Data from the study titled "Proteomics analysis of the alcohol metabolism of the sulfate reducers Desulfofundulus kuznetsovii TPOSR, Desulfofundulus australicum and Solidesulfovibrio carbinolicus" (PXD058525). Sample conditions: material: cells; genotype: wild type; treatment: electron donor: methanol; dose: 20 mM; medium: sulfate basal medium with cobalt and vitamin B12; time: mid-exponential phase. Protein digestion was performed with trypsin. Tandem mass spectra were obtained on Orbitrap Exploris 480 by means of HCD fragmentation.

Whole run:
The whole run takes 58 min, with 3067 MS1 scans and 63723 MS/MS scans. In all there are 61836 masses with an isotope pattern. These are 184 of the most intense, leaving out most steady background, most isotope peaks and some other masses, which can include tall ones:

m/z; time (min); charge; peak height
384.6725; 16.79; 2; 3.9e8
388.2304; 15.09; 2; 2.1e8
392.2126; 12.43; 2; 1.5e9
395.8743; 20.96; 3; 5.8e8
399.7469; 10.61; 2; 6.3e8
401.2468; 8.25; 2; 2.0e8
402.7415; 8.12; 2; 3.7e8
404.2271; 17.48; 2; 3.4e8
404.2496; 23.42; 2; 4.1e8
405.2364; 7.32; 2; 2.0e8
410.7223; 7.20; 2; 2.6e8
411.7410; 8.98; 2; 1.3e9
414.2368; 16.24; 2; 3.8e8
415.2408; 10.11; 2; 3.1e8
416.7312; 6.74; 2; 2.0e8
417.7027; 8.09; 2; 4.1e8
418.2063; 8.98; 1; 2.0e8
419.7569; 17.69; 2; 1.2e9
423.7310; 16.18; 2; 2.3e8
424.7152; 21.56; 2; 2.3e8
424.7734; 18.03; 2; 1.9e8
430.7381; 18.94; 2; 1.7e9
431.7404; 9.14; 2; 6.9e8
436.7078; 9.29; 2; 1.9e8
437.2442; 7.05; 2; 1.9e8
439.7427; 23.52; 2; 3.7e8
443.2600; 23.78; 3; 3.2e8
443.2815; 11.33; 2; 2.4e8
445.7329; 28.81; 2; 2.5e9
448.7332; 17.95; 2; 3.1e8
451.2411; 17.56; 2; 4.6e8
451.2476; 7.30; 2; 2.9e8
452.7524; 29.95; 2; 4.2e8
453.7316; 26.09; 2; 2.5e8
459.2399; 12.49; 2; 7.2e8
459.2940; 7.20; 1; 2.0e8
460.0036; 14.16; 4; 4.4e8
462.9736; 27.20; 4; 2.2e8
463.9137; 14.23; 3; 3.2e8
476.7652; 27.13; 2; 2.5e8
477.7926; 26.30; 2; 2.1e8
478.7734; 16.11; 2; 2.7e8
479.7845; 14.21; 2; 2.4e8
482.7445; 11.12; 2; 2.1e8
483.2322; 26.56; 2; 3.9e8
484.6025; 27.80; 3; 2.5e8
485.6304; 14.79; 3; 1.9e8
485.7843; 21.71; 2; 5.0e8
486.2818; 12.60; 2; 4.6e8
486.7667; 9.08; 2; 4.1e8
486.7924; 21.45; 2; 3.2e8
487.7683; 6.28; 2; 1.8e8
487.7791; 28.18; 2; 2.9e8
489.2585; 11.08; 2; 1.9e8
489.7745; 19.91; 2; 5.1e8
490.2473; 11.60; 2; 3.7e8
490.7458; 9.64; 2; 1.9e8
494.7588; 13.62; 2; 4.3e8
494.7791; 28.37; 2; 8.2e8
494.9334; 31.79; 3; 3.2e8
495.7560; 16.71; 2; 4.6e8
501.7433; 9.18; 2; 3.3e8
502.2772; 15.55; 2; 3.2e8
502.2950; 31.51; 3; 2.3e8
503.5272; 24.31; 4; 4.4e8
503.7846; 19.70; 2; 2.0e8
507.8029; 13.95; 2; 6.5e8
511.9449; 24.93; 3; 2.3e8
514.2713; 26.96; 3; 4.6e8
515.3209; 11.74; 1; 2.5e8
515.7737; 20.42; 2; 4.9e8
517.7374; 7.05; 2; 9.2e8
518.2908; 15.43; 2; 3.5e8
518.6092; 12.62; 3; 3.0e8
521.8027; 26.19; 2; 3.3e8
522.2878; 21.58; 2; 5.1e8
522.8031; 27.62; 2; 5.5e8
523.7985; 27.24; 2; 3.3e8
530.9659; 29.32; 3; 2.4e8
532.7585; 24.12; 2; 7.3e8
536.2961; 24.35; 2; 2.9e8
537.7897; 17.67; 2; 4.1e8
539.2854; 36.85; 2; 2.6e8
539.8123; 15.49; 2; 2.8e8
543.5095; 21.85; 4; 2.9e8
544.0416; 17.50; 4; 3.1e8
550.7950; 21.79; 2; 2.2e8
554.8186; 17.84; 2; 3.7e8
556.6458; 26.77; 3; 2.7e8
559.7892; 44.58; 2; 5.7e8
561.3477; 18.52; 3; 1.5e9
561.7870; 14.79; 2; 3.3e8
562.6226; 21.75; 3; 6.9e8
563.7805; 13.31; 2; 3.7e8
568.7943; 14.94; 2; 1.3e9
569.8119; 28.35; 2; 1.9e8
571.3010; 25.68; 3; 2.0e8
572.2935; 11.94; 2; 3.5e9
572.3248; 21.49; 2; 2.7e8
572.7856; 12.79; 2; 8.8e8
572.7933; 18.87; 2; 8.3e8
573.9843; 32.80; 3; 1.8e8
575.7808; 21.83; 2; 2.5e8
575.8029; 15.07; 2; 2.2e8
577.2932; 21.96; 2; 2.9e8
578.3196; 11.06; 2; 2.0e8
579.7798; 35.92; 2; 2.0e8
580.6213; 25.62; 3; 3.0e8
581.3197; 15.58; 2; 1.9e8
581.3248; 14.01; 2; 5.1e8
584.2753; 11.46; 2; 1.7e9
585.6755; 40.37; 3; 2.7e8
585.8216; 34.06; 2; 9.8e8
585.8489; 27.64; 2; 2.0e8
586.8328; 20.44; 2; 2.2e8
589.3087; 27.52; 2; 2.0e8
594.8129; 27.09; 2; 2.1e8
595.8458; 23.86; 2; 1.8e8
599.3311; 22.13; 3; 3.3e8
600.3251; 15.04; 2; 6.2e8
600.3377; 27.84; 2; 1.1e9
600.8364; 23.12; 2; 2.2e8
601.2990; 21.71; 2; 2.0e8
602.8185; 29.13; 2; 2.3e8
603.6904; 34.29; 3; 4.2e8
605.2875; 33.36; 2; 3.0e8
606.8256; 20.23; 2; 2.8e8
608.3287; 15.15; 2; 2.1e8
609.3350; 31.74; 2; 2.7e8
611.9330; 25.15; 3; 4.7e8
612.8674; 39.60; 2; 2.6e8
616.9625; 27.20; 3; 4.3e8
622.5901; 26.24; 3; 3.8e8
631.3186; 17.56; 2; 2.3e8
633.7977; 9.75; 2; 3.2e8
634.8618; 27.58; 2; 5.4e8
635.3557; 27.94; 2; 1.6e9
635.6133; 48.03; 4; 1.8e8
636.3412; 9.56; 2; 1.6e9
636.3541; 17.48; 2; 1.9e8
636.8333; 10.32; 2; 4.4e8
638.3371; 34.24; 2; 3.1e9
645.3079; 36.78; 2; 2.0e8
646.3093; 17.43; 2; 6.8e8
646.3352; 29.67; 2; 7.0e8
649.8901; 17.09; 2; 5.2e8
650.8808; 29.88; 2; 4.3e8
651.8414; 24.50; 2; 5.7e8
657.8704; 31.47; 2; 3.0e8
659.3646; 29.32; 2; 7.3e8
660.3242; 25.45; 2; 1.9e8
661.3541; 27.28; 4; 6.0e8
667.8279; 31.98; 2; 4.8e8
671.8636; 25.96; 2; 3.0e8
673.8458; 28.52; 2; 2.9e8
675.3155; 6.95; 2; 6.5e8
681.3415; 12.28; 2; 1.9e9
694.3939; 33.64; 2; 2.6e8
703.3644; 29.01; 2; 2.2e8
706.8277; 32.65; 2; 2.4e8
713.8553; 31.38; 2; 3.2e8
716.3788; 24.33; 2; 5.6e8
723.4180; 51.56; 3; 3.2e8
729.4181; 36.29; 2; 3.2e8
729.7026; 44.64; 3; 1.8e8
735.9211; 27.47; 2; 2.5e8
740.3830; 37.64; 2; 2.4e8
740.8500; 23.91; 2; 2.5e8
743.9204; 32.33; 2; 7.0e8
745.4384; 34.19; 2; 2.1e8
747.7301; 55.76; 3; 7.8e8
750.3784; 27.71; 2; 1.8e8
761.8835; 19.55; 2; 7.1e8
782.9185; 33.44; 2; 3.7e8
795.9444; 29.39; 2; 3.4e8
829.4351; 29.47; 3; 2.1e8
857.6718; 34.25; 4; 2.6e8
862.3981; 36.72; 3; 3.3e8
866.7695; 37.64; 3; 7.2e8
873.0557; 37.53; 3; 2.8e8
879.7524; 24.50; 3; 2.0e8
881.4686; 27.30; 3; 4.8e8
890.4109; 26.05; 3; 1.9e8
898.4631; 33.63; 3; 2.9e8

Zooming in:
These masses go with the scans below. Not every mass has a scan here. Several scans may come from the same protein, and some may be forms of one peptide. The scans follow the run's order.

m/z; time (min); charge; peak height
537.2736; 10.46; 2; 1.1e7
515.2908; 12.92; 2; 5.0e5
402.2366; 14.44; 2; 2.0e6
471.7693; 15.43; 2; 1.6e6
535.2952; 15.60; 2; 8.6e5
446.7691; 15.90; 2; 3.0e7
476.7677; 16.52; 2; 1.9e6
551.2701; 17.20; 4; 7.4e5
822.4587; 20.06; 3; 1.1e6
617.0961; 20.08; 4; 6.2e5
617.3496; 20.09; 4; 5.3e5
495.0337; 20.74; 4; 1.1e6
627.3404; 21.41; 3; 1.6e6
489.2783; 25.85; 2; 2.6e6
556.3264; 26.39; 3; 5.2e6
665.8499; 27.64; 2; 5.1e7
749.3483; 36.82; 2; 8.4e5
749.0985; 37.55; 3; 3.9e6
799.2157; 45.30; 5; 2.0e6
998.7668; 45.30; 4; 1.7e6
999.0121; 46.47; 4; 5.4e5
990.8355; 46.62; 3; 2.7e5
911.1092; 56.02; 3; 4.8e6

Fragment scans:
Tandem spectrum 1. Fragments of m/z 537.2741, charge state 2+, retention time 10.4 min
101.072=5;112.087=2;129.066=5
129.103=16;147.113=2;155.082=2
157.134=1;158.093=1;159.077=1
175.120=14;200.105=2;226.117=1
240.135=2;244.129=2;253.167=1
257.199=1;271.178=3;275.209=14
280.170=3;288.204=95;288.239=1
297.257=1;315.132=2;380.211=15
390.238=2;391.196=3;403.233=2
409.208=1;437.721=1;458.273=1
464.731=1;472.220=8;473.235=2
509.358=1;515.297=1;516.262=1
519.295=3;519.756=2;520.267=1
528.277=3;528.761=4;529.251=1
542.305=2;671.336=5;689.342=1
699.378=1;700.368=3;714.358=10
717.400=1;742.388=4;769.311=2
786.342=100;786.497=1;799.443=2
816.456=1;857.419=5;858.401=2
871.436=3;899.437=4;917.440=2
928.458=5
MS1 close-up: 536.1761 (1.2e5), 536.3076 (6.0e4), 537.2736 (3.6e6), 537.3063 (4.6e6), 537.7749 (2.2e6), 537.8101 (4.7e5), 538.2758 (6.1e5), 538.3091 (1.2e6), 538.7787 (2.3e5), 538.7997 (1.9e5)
Match: GAADAERDIR [confident]
Fragment ions: 175.120 (y1), 288.204 (y2), 403.233 (y3), 380.211 (y6^2), 437.721 (y7^2), 129.066 (b2), 200.105 (b3), 315.132 (b4), 786.342 (b8), 158.093 (y1-NH3), 271.178 (y2-NH3), 542.305 (y4-NH3), 742.388 (y6-NH3), 857.419 (y7-NH3), 928.458 (y8-NH3), 464.731 (y8-NH3^2), 769.311 (b8-NH3), 101.072 (a2), 528.761 (parent-NH3^2), 472.220 (int(DAER)), 112.087 (immonium R-NH3)

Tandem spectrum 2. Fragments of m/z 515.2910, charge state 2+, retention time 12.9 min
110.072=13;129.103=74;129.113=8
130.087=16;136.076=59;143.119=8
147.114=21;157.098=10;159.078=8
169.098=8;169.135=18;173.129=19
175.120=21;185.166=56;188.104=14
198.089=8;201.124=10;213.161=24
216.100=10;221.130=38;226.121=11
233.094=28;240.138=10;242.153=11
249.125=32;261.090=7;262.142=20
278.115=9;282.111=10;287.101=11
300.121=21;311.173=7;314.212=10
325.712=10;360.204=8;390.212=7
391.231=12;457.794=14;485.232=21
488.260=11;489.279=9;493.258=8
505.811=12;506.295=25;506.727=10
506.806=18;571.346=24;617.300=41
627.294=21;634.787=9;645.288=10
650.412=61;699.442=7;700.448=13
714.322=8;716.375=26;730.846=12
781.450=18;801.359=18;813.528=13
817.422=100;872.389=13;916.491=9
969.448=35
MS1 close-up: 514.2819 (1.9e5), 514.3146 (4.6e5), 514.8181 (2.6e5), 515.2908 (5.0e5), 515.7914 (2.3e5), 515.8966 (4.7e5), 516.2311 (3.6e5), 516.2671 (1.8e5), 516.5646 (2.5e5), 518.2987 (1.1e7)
Match: LVTVEQGGAR [confident]
Fragment ions: 175.120 (y1), 360.204 (y4), 488.260 (y5), 617.300 (y6), 716.375 (y7), 817.422 (y8), 916.491 (y9), 213.161 (b2), 314.212 (b3), 185.166 (a2), 129.113 (immonium R)

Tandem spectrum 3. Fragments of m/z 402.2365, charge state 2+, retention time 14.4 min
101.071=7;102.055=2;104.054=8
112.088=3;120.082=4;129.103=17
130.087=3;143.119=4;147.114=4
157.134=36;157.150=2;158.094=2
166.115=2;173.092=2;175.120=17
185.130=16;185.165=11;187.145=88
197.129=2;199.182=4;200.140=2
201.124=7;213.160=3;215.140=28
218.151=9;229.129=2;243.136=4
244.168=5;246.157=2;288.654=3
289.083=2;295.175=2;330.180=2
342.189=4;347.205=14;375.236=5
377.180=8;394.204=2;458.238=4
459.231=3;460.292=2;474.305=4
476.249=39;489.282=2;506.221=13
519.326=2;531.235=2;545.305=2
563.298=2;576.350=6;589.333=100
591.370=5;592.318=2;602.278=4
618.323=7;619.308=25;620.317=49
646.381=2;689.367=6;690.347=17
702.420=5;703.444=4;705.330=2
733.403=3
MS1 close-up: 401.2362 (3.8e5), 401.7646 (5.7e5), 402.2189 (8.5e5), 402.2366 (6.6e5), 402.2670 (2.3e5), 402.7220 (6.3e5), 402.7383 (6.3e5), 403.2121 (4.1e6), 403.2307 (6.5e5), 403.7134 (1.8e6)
Match: TLIETAR [confident]
Fragment ions: 175.120 (y1), 246.157 (y2), 347.205 (y3), 476.249 (y4), 589.333 (y5), 702.420 (y6), 215.140 (b2), 158.094 (y1-NH3), 229.129 (y2-NH3), 330.180 (y3-NH3), 458.238 (y4-H2O), 197.129 (b2-H2O), 187.145 (a2), 173.092 (int(TA)), 243.136 (int(IE)), 102.055 (immonium E), 112.088 (immonium R-NH3)
Looks chimeric with: MRQDAMVTVR, 3+, precursor 402.88. Ions: 375.236 (y3), 474.305 (y4), 531.235 (b4), 602.278 (b5)

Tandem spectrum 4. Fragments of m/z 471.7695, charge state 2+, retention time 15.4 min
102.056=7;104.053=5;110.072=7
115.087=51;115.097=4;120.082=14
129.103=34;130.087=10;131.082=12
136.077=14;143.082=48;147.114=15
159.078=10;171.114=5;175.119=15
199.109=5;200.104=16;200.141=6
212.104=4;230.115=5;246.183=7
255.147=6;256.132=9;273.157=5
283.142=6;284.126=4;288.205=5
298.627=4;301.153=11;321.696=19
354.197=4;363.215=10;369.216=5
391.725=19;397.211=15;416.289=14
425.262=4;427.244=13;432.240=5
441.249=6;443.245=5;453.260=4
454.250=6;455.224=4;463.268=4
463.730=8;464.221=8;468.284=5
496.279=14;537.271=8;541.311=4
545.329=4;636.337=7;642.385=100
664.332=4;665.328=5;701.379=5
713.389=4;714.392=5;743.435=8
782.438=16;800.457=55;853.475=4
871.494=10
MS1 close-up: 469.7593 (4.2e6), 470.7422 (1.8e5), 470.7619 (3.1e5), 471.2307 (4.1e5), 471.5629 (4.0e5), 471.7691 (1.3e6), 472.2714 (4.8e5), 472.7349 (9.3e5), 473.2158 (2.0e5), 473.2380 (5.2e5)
Match: AAGTPEGLVK [confident]
Fragment ions: 147.114 (y1), 246.183 (y2), 416.289 (y4), 545.329 (y5), 642.385 (y6), 321.696 (y6^2), 743.435 (y7), 800.457 (y8), 871.494 (y9), 143.082 (b2), 200.104 (b3), 301.153 (b4), 129.103 (y1-H2O), 130.087 (y1-NH3), 363.215 (y7-H2O^2), 782.438 (y8-H2O), 391.725 (y8-H2O^2), 853.475 (y9-H2O), 427.244 (y9-H2O^2), 283.142 (b4-H2O), 115.087 (a2), 273.157 (a4), 131.082 (int(GT-CO)), 159.078 (int(GT)), 171.114 (int(GL)), 199.109 (int(TP)), 212.104 (int(AGT-H2O)), 230.115 (int(AGT)), 256.132 (int(GTP)), 284.126 (int(PEG)), 397.211 (int(PEGL)), 496.279 (int(PEGLV)), 102.056 (immonium E)

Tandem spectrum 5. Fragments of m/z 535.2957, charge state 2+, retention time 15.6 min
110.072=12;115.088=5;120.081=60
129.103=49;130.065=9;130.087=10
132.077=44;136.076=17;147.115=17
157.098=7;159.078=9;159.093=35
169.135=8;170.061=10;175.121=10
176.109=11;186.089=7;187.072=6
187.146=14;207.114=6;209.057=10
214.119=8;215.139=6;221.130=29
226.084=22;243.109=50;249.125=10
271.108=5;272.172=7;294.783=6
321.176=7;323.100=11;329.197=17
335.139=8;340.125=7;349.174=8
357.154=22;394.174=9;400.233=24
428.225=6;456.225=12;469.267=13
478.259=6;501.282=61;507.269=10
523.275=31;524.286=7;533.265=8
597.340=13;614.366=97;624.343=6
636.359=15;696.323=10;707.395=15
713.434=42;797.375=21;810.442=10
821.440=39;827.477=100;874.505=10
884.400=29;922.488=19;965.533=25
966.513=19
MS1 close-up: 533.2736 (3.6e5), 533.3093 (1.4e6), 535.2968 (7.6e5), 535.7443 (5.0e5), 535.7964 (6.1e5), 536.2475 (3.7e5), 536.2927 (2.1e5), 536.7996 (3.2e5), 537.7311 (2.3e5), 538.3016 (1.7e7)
Match: NQNVLTAGPR [confident]
Fragment ions: 175.121 (y1), 272.172 (y2), 329.197 (y3), 400.233 (y4), 501.282 (y5), 614.366 (y6), 713.434 (y7), 827.477 (y8), 243.109 (b2), 357.154 (b3), 456.225 (b4), 597.340 (y6-NH3), 810.442 (y8-NH3), 469.267 (y9-H2O^2), 226.084 (b2-NH3), 340.125 (b3-NH3), 428.225 (a4), 187.146 (int(LT-CO)), 214.119 (int(NV)), 215.139 (int(LT))

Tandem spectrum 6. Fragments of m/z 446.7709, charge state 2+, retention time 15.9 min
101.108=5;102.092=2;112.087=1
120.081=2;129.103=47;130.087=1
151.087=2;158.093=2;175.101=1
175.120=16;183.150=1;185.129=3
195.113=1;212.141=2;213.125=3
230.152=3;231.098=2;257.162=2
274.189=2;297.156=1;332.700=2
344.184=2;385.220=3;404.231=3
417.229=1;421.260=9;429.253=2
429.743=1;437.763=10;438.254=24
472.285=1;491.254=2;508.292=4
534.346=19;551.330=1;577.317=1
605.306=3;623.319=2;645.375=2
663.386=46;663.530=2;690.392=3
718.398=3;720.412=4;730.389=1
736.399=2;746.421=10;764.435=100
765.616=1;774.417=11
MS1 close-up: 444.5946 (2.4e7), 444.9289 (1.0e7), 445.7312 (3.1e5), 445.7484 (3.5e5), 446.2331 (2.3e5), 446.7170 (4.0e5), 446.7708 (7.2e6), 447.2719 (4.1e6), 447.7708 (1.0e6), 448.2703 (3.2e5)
Match: KTELFVR [confident]
Fragment ions: 175.120 (y1), 274.189 (y2), 421.260 (y3), 534.346 (y4), 663.386 (y5), 764.435 (y6), 230.152 (b2), 472.285 (b4), 158.093 (y1-NH3), 257.162 (y2-NH3), 404.231 (y3-NH3), 645.375 (y5-H2O), 746.421 (y6-H2O), 212.141 (b2-H2O), 213.125 (b2-NH3), 101.108 (a1), 437.763 (parent-H2O^2), 438.254 (parent-NH3^2), 231.098 (int(TE)), 344.184 (int(TEL)), 491.254 (int(TELF)), 112.087 (immonium R-NH3), 120.081 (immonium F)
Looks chimeric with: RIDGYLR, 2+, precursor 446.76. Ions: 385.220 (b3), 508.292 (y4), 605.306 (b5), 623.319 (y5), 718.398 (b6), 736.399 (y6)

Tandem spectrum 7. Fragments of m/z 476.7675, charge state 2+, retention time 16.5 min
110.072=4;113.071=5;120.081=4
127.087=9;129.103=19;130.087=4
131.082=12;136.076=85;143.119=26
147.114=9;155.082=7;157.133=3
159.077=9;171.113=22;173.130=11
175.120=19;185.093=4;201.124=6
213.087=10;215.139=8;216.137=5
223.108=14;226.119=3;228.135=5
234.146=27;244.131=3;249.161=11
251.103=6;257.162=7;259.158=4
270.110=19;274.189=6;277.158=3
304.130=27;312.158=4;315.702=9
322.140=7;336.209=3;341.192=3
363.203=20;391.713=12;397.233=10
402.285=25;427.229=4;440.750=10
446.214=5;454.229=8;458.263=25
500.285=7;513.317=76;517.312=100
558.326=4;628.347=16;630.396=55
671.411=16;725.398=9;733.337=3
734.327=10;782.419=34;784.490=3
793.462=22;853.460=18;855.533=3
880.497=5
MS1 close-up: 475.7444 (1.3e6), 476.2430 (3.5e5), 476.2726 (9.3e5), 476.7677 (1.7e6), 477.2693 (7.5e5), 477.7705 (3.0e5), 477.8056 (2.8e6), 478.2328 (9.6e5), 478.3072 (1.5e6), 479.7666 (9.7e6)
Match: VAGPDPAGLR [confident]
Fragment ions: 175.120 (y1), 513.317 (y5), 257.162 (y5^2), 628.347 (y6), 725.398 (y7), 363.203 (y7^2), 782.419 (y8), 391.713 (y8^2), 853.460 (y9), 427.229 (y9^2), 171.113 (b2), 228.135 (b3), 143.119 (a2), 226.119 (int(AGP)), 270.110 (int(GPD))

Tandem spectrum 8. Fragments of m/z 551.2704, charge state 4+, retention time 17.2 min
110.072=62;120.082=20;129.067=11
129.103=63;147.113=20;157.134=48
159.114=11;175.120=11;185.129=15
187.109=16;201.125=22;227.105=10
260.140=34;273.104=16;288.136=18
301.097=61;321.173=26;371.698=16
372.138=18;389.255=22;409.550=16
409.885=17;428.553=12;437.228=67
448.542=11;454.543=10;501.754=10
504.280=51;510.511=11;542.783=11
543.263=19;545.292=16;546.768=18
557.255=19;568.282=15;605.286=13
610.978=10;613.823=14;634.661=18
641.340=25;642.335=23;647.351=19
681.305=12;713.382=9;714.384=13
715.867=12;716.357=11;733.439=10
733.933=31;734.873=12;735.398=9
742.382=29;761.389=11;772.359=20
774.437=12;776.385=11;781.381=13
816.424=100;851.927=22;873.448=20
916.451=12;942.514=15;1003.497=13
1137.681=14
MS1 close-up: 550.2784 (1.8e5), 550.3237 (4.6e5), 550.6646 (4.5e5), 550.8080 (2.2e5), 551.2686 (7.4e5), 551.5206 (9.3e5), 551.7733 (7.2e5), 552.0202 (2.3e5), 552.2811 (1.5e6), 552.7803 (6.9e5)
Match: M[Dioxidation]HAKGSGAFGHFTVTHDITR [fairly confident]
Fragment ions: 175.120 (y1), 389.255 (y3), 504.280 (y4), 641.340 (y5), 321.173 (y5^2), 742.382 (y6), 371.698 (y6^2), 942.514 (y8), 545.292 (y9^2), 613.823 (y10^2), 409.550 (y10^3), 642.335 (y11^2), 428.553 (y11^3), 715.867 (y12^2), 851.927 (y16^2), 568.282 (y16^3), 610.978 (y17^3), 634.661 (y18^3), 510.511 (y19^4), 301.097 (b2), 372.138 (b3), 557.255 (b5), 681.305 (b13^2), 454.543 (b13^3), 781.381 (b15^2), 605.286 (b17^3), 772.359 (b15-H2O^2), 273.104 (a2), 546.768 (parent-H2O^4), 129.067 (int(GA)), 201.125 (int(TV)), 110.072 (immonium H), 120.082 (immonium F), 409.885 (y10^3 M+1)

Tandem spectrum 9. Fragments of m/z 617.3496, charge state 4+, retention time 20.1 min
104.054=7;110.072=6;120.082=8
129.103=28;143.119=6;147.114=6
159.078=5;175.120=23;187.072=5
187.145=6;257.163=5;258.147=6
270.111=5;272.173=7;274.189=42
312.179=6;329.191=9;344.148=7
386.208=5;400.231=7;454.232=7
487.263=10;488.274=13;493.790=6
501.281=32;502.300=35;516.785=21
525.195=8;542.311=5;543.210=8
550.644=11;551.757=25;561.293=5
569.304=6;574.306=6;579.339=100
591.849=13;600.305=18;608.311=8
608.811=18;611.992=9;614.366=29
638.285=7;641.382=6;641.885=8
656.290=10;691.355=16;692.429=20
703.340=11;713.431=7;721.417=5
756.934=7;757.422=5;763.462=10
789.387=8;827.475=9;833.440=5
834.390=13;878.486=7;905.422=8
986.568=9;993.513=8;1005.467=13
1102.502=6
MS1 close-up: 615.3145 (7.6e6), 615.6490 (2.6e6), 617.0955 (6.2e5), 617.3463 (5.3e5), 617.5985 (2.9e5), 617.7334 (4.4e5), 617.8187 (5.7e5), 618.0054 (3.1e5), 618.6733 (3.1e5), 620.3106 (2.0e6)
Match: TKKLTTNAGAPVVDNQNVLTAGPR selected as M+1 [fairly confident]
Fragment ions: 175.120 (y1), 272.173 (y2), 329.191 (y3), 400.231 (y4), 501.281 (y5), 614.366 (y6), 713.431 (y7), 827.475 (y8), 986.568 (b10), 493.790 (b10^2), 542.311 (b11^2), 591.849 (b12^2), 641.382 (b13^2), 641.885 (b13^2 M+1)

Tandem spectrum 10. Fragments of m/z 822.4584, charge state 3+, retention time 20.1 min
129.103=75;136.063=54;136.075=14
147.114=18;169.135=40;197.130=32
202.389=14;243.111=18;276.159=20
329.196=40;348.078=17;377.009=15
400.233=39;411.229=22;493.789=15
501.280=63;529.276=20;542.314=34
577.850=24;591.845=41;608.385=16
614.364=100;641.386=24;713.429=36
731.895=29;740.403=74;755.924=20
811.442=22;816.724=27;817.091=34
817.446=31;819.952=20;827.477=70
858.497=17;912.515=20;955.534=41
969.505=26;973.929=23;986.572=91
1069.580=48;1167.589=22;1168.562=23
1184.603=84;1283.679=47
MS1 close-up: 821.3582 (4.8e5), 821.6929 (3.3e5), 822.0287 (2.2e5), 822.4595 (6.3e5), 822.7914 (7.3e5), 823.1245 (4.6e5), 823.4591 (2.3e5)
Relative to scan 5, this peptide measures about 1395.78 Da heavier. Shared peaks include scan 5's y3, y4, y5, y6, y7 and y8.
Match: TKKLTTNAGAPVVDNQNVLTAGPR [confident]
Fragment ions: 329.196 (y3), 400.233 (y4), 501.280 (y5), 614.364 (y6), 713.429 (y7), 827.477 (y8), 955.534 (y9), 1069.580 (y10), 1184.603 (y11), 1283.679 (y12), 740.403 (y14^2), 858.497 (b8), 986.572 (b10), 493.789 (b10^2), 542.314 (b11^2), 591.845 (b12^2), 641.386 (b13^2), 755.924 (b15^2), 819.952 (b16^2), 1167.589 (y11-NH3), 731.895 (y14-NH3^2), 811.442 (b16-NH3^2), 169.135 (int(PV-CO)), 197.130 (int(PV)), 243.111 (int(NQ))

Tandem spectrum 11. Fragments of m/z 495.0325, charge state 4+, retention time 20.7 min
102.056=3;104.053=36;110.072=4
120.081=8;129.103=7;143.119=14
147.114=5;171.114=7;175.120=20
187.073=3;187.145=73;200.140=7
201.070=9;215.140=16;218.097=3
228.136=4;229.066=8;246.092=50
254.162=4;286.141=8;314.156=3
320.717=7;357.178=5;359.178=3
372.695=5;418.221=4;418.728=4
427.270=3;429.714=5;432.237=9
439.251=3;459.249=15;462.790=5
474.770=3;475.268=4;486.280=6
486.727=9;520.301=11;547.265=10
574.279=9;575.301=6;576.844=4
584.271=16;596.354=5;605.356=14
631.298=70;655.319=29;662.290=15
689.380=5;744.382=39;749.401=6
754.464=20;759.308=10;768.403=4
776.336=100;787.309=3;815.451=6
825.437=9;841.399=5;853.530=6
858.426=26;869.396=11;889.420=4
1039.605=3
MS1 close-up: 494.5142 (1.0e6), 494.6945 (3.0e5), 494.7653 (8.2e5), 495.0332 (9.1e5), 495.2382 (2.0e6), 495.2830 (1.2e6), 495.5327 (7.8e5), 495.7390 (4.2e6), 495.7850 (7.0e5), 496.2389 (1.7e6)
Match: RPNTDALGLDAVGIAHTKK [confident]
Fragment ions: 147.114 (y1), 754.464 (y7), 853.530 (y8), 427.270 (y8^2), 462.790 (y9^2), 1039.605 (y10), 520.301 (y10^2), 576.844 (y11^2), 605.356 (y12^2), 254.162 (b2), 655.319 (b6), 768.403 (b7), 825.437 (b8), 129.103 (y1-H2O), 596.354 (y12-H2O^2), 110.072 (immonium H)
Looks chimeric with: MNIGDFHR, 2+, precursor 495.24. Ions: 175.120 (y1), 246.092 (b2), 359.178 (b3), 459.249 (y3), 574.279 (y4), 631.298 (y5), 744.382 (y6), 858.426 (y7)

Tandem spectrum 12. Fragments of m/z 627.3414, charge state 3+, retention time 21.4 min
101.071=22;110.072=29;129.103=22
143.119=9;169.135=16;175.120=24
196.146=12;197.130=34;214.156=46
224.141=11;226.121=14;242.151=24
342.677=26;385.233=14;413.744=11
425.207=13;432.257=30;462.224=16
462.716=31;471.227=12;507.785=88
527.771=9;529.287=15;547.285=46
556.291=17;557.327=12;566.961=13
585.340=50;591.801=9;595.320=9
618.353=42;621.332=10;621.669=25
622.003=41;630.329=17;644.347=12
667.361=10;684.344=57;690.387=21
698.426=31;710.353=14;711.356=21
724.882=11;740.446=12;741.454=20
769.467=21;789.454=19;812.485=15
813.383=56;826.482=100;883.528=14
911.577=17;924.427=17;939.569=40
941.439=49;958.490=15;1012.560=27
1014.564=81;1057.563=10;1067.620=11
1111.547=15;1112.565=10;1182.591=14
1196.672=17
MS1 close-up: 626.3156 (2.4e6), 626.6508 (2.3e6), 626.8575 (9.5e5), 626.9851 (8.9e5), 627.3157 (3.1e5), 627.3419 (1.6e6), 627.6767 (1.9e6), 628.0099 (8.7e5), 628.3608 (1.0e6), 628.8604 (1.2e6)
Match: RVETVIAGIQEHDSVAR [confident]
Fragment ions: 175.120 (y1), 432.257 (y4), 547.285 (y5), 684.344 (y6), 342.677 (y6^2), 813.383 (y7), 941.439 (y8), 471.227 (y8^2), 527.771 (y9^2), 1111.547 (y10), 1182.591 (y11), 591.801 (y11^2), 585.340 (b5), 698.426 (b6), 769.467 (b7), 385.233 (b7^2), 826.482 (b8), 413.744 (b8^2), 939.569 (b9), 1067.620 (b10), 1196.672 (b11), 667.361 (b12^2), 724.882 (b13^2), 924.427 (y8-NH3), 462.224 (y8-H2O^2), 462.716 (y8-NH3^2), 911.577 (a9), 621.332 (parent-H2O^3), 621.669 (parent-NH3^3), 214.156 (int(IQ-CO)), 242.151 (int(IQ)), 101.071 (immonium Q), 110.072 (immonium H), 622.003 (parent-NH3^3 M+1)

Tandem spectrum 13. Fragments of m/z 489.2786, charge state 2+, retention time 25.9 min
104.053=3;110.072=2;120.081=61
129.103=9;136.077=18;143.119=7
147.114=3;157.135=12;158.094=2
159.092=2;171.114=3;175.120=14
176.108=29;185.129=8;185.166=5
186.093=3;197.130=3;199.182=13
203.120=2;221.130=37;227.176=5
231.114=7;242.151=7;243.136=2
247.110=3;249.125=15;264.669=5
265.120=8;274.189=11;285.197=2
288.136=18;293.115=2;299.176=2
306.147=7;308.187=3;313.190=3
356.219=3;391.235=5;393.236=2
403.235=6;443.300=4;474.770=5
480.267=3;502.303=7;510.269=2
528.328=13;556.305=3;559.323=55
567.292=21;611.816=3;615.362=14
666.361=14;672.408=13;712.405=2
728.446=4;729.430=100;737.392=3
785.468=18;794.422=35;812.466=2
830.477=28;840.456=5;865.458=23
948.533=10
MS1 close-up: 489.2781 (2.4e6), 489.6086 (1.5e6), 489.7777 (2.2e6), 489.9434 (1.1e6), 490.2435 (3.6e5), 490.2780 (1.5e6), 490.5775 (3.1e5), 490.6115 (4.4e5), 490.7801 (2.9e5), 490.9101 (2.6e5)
Match: FTGLGVEVR [confident]
Fragment ions: 175.120 (y1), 274.189 (y2), 403.235 (y3), 502.303 (y4), 559.323 (y5), 672.408 (y6), 729.430 (y7), 830.477 (y8), 249.125 (b2), 306.147 (b3), 158.094 (y1-NH3), 712.405 (y7-NH3), 812.466 (y8-H2O), 231.114 (b2-H2O), 288.136 (b3-H2O), 221.130 (a2), 480.267 (parent-H2O^2), 143.119 (int(GL-CO)), 171.114 (int(GL)), 120.081 (immonium F)
Looks chimeric with: IAGAVGFSTR, 2+, precursor 489.78. Ions: 185.129 (b2), 242.151 (b3), 313.190 (b4), 510.269 (y4), 567.292 (y5), 666.361 (y6), 794.422 (y8), 865.458 (y9)

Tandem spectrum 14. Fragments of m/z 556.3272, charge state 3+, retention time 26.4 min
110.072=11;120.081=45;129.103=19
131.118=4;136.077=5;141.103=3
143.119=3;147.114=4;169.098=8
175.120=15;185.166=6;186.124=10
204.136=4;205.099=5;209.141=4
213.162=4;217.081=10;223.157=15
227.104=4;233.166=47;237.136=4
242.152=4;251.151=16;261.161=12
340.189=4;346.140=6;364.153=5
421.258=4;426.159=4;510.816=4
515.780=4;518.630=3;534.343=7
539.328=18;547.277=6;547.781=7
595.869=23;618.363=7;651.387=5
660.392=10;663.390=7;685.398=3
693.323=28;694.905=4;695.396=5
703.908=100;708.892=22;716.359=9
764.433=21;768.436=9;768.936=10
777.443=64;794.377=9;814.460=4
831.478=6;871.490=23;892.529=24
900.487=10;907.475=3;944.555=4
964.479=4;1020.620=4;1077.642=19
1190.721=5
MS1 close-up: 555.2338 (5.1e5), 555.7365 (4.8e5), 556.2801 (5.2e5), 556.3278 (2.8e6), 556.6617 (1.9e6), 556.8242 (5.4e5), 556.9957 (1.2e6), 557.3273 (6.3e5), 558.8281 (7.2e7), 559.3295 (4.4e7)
Compared with scan 6, this peptide measures about 774.43 Da heavier. Recurring here: that scan's y1, y3, y4, y5 and y6.
Match: IFSEIGKKTELFVR [confident]
Fragment ions: 175.120 (y1), 421.258 (y3), 534.343 (y4), 663.390 (y5), 764.433 (y6), 892.529 (y7), 1020.620 (y8), 510.816 (y8^2), 1077.642 (y9), 539.328 (y9^2), 1190.721 (y10), 595.869 (y10^2), 660.392 (y11^2), 703.908 (y12^2), 777.443 (y13^2), 518.630 (y13^3), 261.161 (b2), 651.387 (y11-H2O^2), 694.905 (y12-H2O^2), 695.396 (y12-NH3^2), 768.436 (y13-H2O^2), 233.166 (a2), 186.124 (int(GK)), 217.081 (int(SE)), 346.140 (int(FSE-H2O)), 364.153 (int(FSE)), 120.081 (immonium F), 768.936 (y13-H2O^2 M+1)

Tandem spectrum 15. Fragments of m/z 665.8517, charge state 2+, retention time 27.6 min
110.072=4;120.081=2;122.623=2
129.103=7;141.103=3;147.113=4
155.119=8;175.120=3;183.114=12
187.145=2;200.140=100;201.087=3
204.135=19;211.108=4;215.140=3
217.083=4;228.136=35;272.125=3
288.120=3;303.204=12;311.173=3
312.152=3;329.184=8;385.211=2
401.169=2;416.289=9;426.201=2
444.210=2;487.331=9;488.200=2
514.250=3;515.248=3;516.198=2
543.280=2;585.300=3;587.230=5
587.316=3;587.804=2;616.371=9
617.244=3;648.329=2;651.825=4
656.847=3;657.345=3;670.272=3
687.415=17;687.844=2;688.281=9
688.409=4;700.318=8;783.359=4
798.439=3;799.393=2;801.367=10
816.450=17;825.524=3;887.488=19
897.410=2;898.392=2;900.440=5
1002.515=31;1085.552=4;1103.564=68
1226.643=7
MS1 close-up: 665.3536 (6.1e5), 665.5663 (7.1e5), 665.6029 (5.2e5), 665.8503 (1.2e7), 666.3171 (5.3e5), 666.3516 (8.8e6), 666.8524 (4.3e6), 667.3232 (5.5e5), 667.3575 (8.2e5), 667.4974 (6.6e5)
Match: NLTDAEAEALVGK [confident]
Fragment ions: 147.113 (y1), 204.135 (y2), 303.204 (y3), 416.289 (y4), 487.331 (y5), 616.371 (y6), 816.450 (y8), 887.488 (y9), 1002.515 (y10), 1103.564 (y11), 228.136 (b2), 329.184 (b3), 444.210 (b4), 515.248 (b5), 129.103 (y1-H2O), 798.439 (y8-H2O), 1085.552 (y11-H2O), 543.280 (y11-H2O^2), 211.108 (b2-NH3), 311.173 (b3-H2O), 426.201 (b4-H2O), 898.392 (b9-NH3), 200.140 (a2), 656.847 (parent-H2O^2), 187.145 (int(LT-CO)), 201.087 (int(AE)), 215.140 (int(LT)), 217.083 (int(TD)), 272.125 (int(AEA)), 288.120 (int(TDA)), 385.211 (int(AEAL)), 401.169 (int(AEAE)), 657.345 (parent-H2O^2 M+1)

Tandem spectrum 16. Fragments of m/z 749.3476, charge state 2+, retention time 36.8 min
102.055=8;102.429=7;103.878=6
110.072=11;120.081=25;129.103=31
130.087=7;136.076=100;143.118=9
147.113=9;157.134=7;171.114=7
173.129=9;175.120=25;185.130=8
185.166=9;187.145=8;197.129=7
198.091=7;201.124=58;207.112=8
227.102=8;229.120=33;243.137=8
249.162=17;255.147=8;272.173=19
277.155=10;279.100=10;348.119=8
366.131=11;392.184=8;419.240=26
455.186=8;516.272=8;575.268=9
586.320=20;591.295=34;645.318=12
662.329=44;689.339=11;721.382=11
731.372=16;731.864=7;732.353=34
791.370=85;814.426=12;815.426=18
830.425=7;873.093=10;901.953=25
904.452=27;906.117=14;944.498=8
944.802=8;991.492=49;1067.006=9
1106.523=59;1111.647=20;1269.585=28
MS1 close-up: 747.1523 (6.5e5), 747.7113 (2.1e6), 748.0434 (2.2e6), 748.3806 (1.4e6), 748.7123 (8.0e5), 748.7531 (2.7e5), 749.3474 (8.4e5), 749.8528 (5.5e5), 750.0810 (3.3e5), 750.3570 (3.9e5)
Match: DLYDSIEAGDFPR [confident]
Fragment ions: 175.120 (y1), 272.173 (y2), 419.240 (y3), 591.295 (y5), 662.329 (y6), 791.370 (y7), 904.452 (y8), 991.492 (y9), 1106.523 (y10), 1269.585 (y11), 229.120 (b2), 392.184 (b3), 255.147 (y2-NH3), 201.124 (a2), 243.137 (int(IE)), 249.162 (int(LY-CO)), 277.155 (int(LY)), 279.100 (int(YD)), 348.119 (int(YDS-H2O)), 366.131 (int(YDS)), 102.055 (immonium E), 120.081 (immonium F), 136.076 (immonium Y)

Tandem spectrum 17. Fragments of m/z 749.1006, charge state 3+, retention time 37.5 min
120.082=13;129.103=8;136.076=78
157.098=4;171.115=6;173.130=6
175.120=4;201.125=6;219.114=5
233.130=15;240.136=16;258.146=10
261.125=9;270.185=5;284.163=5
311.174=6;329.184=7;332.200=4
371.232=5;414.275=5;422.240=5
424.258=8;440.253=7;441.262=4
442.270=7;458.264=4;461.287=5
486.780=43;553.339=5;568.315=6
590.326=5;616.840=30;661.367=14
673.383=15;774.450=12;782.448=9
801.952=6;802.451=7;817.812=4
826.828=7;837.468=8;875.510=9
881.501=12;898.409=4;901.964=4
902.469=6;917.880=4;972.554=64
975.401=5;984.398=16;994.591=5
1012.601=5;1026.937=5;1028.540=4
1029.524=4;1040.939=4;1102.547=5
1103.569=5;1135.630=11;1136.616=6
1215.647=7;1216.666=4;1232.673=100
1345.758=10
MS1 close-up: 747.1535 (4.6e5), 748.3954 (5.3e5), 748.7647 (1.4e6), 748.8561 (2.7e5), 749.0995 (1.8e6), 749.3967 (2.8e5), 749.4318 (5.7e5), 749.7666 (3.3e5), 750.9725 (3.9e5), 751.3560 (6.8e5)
Match: VGLSTLAGTVLPYPTLAETGKR selected as M+1 [confident]
Fragment ions: 175.120 (y1), 461.287 (y4), 590.326 (y5), 661.367 (y6), 774.450 (y7), 972.554 (y9), 486.780 (y9^2), 568.315 (y10^2), 1232.673 (y11), 616.840 (y11^2), 1345.758 (y12), 673.383 (y12^2), 801.952 (y15^2), 837.468 (y16^2), 157.098 (b2), 270.185 (b3), 458.264 (b5), 1215.647 (y11-NH3), 440.253 (b5-H2O), 553.339 (b6-H2O), 782.448 (b9-H2O), 994.591 (b11-H2O), 129.103 (a2), 171.115 (int(GL)), 173.130 (int(LS-CO)), 201.125 (int(LS)), 233.130 (int(PY-CO)), 240.136 (int(GLS-H2O)), 258.146 (int(GLS)), 261.125 (int(PY)), 329.184 (int(AGTV)), 371.232 (int(GTVL)), 136.076 (immonium Y), 802.451 (y15^2 M+1)

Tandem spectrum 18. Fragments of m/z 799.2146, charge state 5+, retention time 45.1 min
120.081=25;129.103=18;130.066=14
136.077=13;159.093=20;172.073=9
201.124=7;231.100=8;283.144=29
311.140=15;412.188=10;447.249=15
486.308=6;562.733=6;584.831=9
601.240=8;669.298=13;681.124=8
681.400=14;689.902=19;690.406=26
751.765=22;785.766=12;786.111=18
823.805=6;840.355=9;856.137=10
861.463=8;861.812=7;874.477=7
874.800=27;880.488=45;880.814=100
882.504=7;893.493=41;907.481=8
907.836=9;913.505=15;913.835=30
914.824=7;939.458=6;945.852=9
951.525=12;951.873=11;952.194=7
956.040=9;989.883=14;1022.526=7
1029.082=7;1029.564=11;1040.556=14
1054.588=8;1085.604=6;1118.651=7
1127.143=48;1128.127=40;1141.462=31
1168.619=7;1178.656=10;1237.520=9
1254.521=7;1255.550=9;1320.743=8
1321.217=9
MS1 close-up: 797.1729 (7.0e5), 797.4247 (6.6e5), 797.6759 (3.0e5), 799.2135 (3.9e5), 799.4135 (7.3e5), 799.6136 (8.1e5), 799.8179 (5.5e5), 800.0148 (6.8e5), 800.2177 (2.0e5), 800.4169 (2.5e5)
Match: FYTEQGNWDLVGNNTPVFFLRDPLKFPDLNHAVK [fairly confident]
Fragment ions: 681.400 (y6), 893.493 (y8), 447.249 (y8^2), 1040.556 (y9), 584.831 (y10^2), 689.902 (y12^2), 1029.082 (y17^2), 1127.143 (y19^2), 751.765 (y19^3), 861.463 (y22^3), 880.488 (y23^3), 913.505 (y24^3), 311.140 (b2), 412.188 (b3), 669.298 (b5), 840.355 (b7), 1141.462 (b9), 1254.521 (b10), 129.103 (y1-H2O), 1022.526 (y9-H2O), 1237.520 (b10-NH3), 283.144 (a2), 172.073 (int(GN)), 231.100 (int(TE)), 486.308 (int(PLKF)), 120.081 (immonium F), 136.077 (immonium Y), 159.093 (immonium W), 690.406 (y12^2 M+1), 880.814 (y23^3 M+1), 913.835 (y24^3 M+1)

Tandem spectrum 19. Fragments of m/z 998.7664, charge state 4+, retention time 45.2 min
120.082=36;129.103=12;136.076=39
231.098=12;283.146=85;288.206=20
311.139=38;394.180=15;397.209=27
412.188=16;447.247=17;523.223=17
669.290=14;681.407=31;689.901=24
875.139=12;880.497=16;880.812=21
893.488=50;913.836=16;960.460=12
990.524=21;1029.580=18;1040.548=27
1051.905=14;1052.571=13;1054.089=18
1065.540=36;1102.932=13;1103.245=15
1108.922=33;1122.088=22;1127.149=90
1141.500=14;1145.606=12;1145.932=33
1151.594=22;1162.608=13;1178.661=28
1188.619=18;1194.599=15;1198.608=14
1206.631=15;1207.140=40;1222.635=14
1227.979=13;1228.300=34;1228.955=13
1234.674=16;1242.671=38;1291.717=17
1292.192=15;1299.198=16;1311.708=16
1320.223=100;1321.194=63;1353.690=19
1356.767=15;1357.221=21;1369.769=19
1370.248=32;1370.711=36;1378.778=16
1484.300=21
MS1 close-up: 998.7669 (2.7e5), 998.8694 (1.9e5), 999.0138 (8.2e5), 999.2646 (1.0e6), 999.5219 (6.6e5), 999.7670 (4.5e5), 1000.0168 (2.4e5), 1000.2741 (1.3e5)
Same neutral mass as scan 18, in a different charge state and at about the same time. Recurring here: that scan's b3, b5, y6, y8, y8^2, y9, y12^2 and y19^2.
Match: FYTEQGNWDLVGNNTPVFFLRDPLKFPDLNHAVK [fairly confident]
Fragment ions: 681.407 (y6), 893.488 (y8), 447.247 (y8^2), 1040.548 (y9), 1378.778 (y12), 689.901 (y12^2), 1127.149 (y19^2), 1234.674 (y21^2), 1291.717 (y22^2), 1320.223 (y23^2), 1369.769 (y24^2), 1227.979 (y32^3), 311.139 (b2), 412.188 (b3), 669.290 (b5), 129.103 (y1-H2O), 1311.708 (y23-NH3^2), 394.180 (b3-H2O), 523.223 (b4-H2O), 283.146 (a2), 231.098 (int(TE)), 120.082 (immonium F), 136.076 (immonium Y)

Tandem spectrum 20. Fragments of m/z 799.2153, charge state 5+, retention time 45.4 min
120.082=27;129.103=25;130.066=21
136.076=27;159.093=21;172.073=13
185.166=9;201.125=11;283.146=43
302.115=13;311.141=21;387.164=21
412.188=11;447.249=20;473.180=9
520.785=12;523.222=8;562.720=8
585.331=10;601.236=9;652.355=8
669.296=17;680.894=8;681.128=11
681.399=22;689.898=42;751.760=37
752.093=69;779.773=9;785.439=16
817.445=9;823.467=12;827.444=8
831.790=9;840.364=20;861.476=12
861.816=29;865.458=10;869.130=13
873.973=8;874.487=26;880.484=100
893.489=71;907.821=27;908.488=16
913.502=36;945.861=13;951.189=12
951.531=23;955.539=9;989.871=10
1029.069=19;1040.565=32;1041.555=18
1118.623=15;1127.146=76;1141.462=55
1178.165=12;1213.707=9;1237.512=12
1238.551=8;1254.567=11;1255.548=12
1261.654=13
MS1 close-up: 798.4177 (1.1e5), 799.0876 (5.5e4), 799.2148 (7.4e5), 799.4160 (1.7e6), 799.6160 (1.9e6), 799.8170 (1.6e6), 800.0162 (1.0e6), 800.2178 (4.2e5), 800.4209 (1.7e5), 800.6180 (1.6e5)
The same precursor as scan 18 and at about the same time. Recurring here: scan 18's y9, y12^2, y17^2, y19^2, y19^3, y22^3, y23^3 and y24^3.
Match: FYTEQGNWDLVGNNTPVFFLRDPLKFPDLNHAVK [confident]
Fragment ions: 681.399 (y6), 893.489 (y8), 447.249 (y8^2), 1040.565 (y9), 520.785 (y9^2), 689.898 (y12^2), 955.539 (y16^2), 1029.069 (y17^2), 1127.146 (y19^2), 751.760 (y19^3), 785.439 (y20^3), 823.467 (y21^3), 861.476 (y22^3), 880.484 (y23^3), 913.502 (y24^3), 951.189 (y25^3), 311.141 (b2), 412.188 (b3), 669.296 (b5), 840.364 (b7), 1141.462 (b9), 1254.567 (b10), 129.103 (y1-H2O), 680.894 (y12-H2O^2), 1118.623 (y19-NH3^2), 523.222 (b4-H2O), 1237.512 (b10-NH3), 283.146 (a2), 172.073 (int(GN)), 302.115 (int(WD)), 387.164 (int(GNNT)), 473.180 (int(GNWD)), 120.082 (immonium F), 136.076 (immonium Y), 159.093 (immonium W), 752.093 (y19^3 M+1), 861.816 (y22^3 M+1), 951.531 (y25^3 M+1)

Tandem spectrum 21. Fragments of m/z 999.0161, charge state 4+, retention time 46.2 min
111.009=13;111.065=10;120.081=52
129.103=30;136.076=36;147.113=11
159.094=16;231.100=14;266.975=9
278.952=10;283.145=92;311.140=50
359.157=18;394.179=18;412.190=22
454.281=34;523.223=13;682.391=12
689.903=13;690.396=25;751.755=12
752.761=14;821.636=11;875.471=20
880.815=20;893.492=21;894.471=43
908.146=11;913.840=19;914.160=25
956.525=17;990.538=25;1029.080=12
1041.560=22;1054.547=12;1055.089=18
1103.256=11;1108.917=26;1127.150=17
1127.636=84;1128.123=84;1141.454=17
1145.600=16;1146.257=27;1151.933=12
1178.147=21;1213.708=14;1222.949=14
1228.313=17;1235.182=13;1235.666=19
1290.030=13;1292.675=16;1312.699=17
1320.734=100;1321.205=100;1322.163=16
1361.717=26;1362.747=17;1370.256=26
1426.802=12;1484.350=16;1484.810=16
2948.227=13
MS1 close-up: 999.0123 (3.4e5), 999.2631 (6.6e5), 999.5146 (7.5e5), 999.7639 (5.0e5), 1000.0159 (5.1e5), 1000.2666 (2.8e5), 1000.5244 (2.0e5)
Against scan 20, this peptide measures about 1.00 Da heavier. Shared peaks include scan 20's b2, b3 and b9. Moved by the same mass, divided by the ion's charge: that scan's y6 to 682.391, y8 to 894.471, y9 to 1041.560, y12^2 to 690.396, y19^2 to 1127.636.
Match: FYTEQGNWDLVGNNTPVFFLRDPLKFPDLN[Deamidated]HAVK [fairly confident]
Fragment ions: 147.113 (y1), 454.281 (y4), 682.391 (y6), 894.471 (y8), 1041.560 (y9), 690.396 (y12^2), 1127.636 (y19^2), 1178.147 (y20^2), 1235.182 (y21^2), 1320.734 (y23^2), 880.815 (y23^3), 1370.256 (y24^2), 913.840 (y24^3), 1426.802 (y25^2), 1108.917 (y29^3), 1228.313 (y32^3), 311.140 (b2), 412.190 (b3), 1141.454 (b9), 129.103 (y1-H2O), 1362.747 (y12-NH3), 1361.717 (y24-NH3^2), 394.179 (b3-H2O), 523.223 (b4-H2O), 283.145 (a2), 231.100 (int(TE)), 359.157 (int(TEQ)), 120.081 (immonium F), 136.076 (immonium Y), 159.094 (immonium W)

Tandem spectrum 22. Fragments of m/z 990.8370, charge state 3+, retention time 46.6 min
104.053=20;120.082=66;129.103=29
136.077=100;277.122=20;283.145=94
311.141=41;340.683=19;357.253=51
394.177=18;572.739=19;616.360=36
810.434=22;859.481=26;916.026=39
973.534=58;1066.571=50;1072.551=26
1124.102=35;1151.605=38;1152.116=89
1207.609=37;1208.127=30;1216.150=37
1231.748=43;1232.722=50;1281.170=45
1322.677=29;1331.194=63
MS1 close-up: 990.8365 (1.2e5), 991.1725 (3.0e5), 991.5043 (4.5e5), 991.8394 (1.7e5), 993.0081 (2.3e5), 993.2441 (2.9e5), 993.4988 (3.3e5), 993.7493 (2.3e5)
Match: FYTEQGNWDLVGNNTPVFFLRDPLK [tentative]
Fragment ions: 357.253 (y3), 616.360 (y10^2), 1151.605 (y20^2), 311.141 (b2), 129.103 (y1-H2O), 394.177 (b3-H2O), 283.145 (a2), 120.082 (immonium F), 136.077 (immonium Y), 1152.116 (y20^2 M+1)

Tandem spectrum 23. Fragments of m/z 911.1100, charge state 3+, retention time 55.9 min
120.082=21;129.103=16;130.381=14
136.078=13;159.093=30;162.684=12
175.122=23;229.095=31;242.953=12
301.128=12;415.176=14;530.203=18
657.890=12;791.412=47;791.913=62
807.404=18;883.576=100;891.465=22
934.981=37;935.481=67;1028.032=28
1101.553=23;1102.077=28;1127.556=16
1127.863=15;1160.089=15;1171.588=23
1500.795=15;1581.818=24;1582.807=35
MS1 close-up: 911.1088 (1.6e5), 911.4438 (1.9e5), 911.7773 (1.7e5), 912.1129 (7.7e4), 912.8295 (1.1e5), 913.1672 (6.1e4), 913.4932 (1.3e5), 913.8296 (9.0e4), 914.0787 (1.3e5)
Match: NNWDFWSSLPEALHQVTVVMSDR [fairly confident]
Fragment ions: 175.122 (y1), 807.404 (y7), 1171.588 (y10), 1581.818 (y14), 791.412 (y14^2), 891.465 (y16^2), 934.981 (y17^2), 1028.032 (y18^2), 1101.553 (y19^2), 229.095 (b2), 415.176 (b3), 530.203 (b4), 120.082 (immonium F), 159.093 (immonium W), 791.913 (y14^2 M+1), 935.481 (y17^2 M+1)

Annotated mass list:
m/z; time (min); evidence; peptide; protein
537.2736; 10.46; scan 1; GAADAERDIR; Catalase (A0A4P6HIF8)
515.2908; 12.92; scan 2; LVTVEQGGAR; Mercuric reductase (A0A4P6HHE5)
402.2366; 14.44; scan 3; TLIETAR; Mercuric reductase (A0A4P6HHE5)
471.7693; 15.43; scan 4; AAGTPEGLVK; Mercuric reductase (A0A4P6HHE5)
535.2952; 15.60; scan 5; NQNVLTAGPR; Catalase (A0A4P6HIF8)
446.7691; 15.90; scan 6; KTELFVR; Catalase (A0A4P6HIF8)
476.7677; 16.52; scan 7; VAGPDPAGLR; Mercuric reductase (A0A4P6HHE5)
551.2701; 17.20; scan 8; M[Dioxidation]HAKGSGAFGHFTVTHDITR; Catalase (A0A4P6HIF8)
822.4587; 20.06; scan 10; TKKLTTNAGAPVVDNQNVLTAGPR; Catalase (A0A4P6HIF8)
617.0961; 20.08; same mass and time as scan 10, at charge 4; TKKLTTNAGAPVVDNQNVLTAGPR; Catalase (A0A4P6HIF8)
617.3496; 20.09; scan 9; TKKLTTNAGAPVVDNQNVLTAGPR selected as M+1; Catalase (A0A4P6HIF8)
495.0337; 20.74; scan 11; RPNTDALGLDAVGIAHTKK; Mercuric reductase (A0A4P6HHE5)
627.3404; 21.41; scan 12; RVETVIAGIQEHDSVAR; Mercuric reductase (A0A4P6HHE5)
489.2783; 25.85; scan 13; FTGLGVEVR; Mercuric reductase (A0A4P6HHE5)
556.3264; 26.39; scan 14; IFSEIGKKTELFVR; Catalase (A0A4P6HIF8)
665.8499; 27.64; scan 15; NLTDAEAEALVGK; Catalase (A0A4P6HIF8)
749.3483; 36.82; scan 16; DLYDSIEAGDFPR; Catalase (A0A4P6HIF8)
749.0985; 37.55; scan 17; VGLSTLAGTVLPYPTLAETGKR selected as M+1; Mercuric reductase (A0A4P6HHE5)
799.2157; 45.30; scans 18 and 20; FYTEQGNWDLVGNNTPVFFLRDPLKFPDLNHAVK; Catalase (A0A4P6HIF8)
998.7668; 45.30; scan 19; FYTEQGNWDLVGNNTPVFFLRDPLKFPDLNHAVK; Catalase (A0A4P6HIF8)
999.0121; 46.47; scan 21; FYTEQGNWDLVGNNTPVFFLRDPLKFPDLN[Deamidated]HAVK; Catalase (A0A4P6HIF8)
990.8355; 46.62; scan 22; FYTEQGNWDLVGNNTPVFFLRDPLK (uncertain); Catalase (A0A4P6HIF8), if the peptide is right
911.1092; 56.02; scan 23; NNWDFWSSLPEALHQVTVVMSDR; Catalase (A0A4P6HIF8)

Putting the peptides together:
- Scans 1, 5, 6, 8, 9, 10, 14, 15, 16, 18, 19, 20, 21 and 23: 10 peptides of Catalase (C3Y92_04790, A0A4P6HIF8, Solidesulfovibrio carbinolicus). These scans cover residues 2-25, 52-71, 77-90, 99-108, 114-147, 159-181, 222-234 and 242-254 of its 484 residues. Scan 22 may belong here too.
- Scans 2, 3, 4, 7, 11, 12, 13 and 17: 8 peptides of Mercuric reductase (C3Y92_04515, A0A4P6HHE5, Solidesulfovibrio carbinolicus). These scans cover residues 55-61, 90-115, 240-259, 274-292, 389-398 and 432-453 of its 480 residues.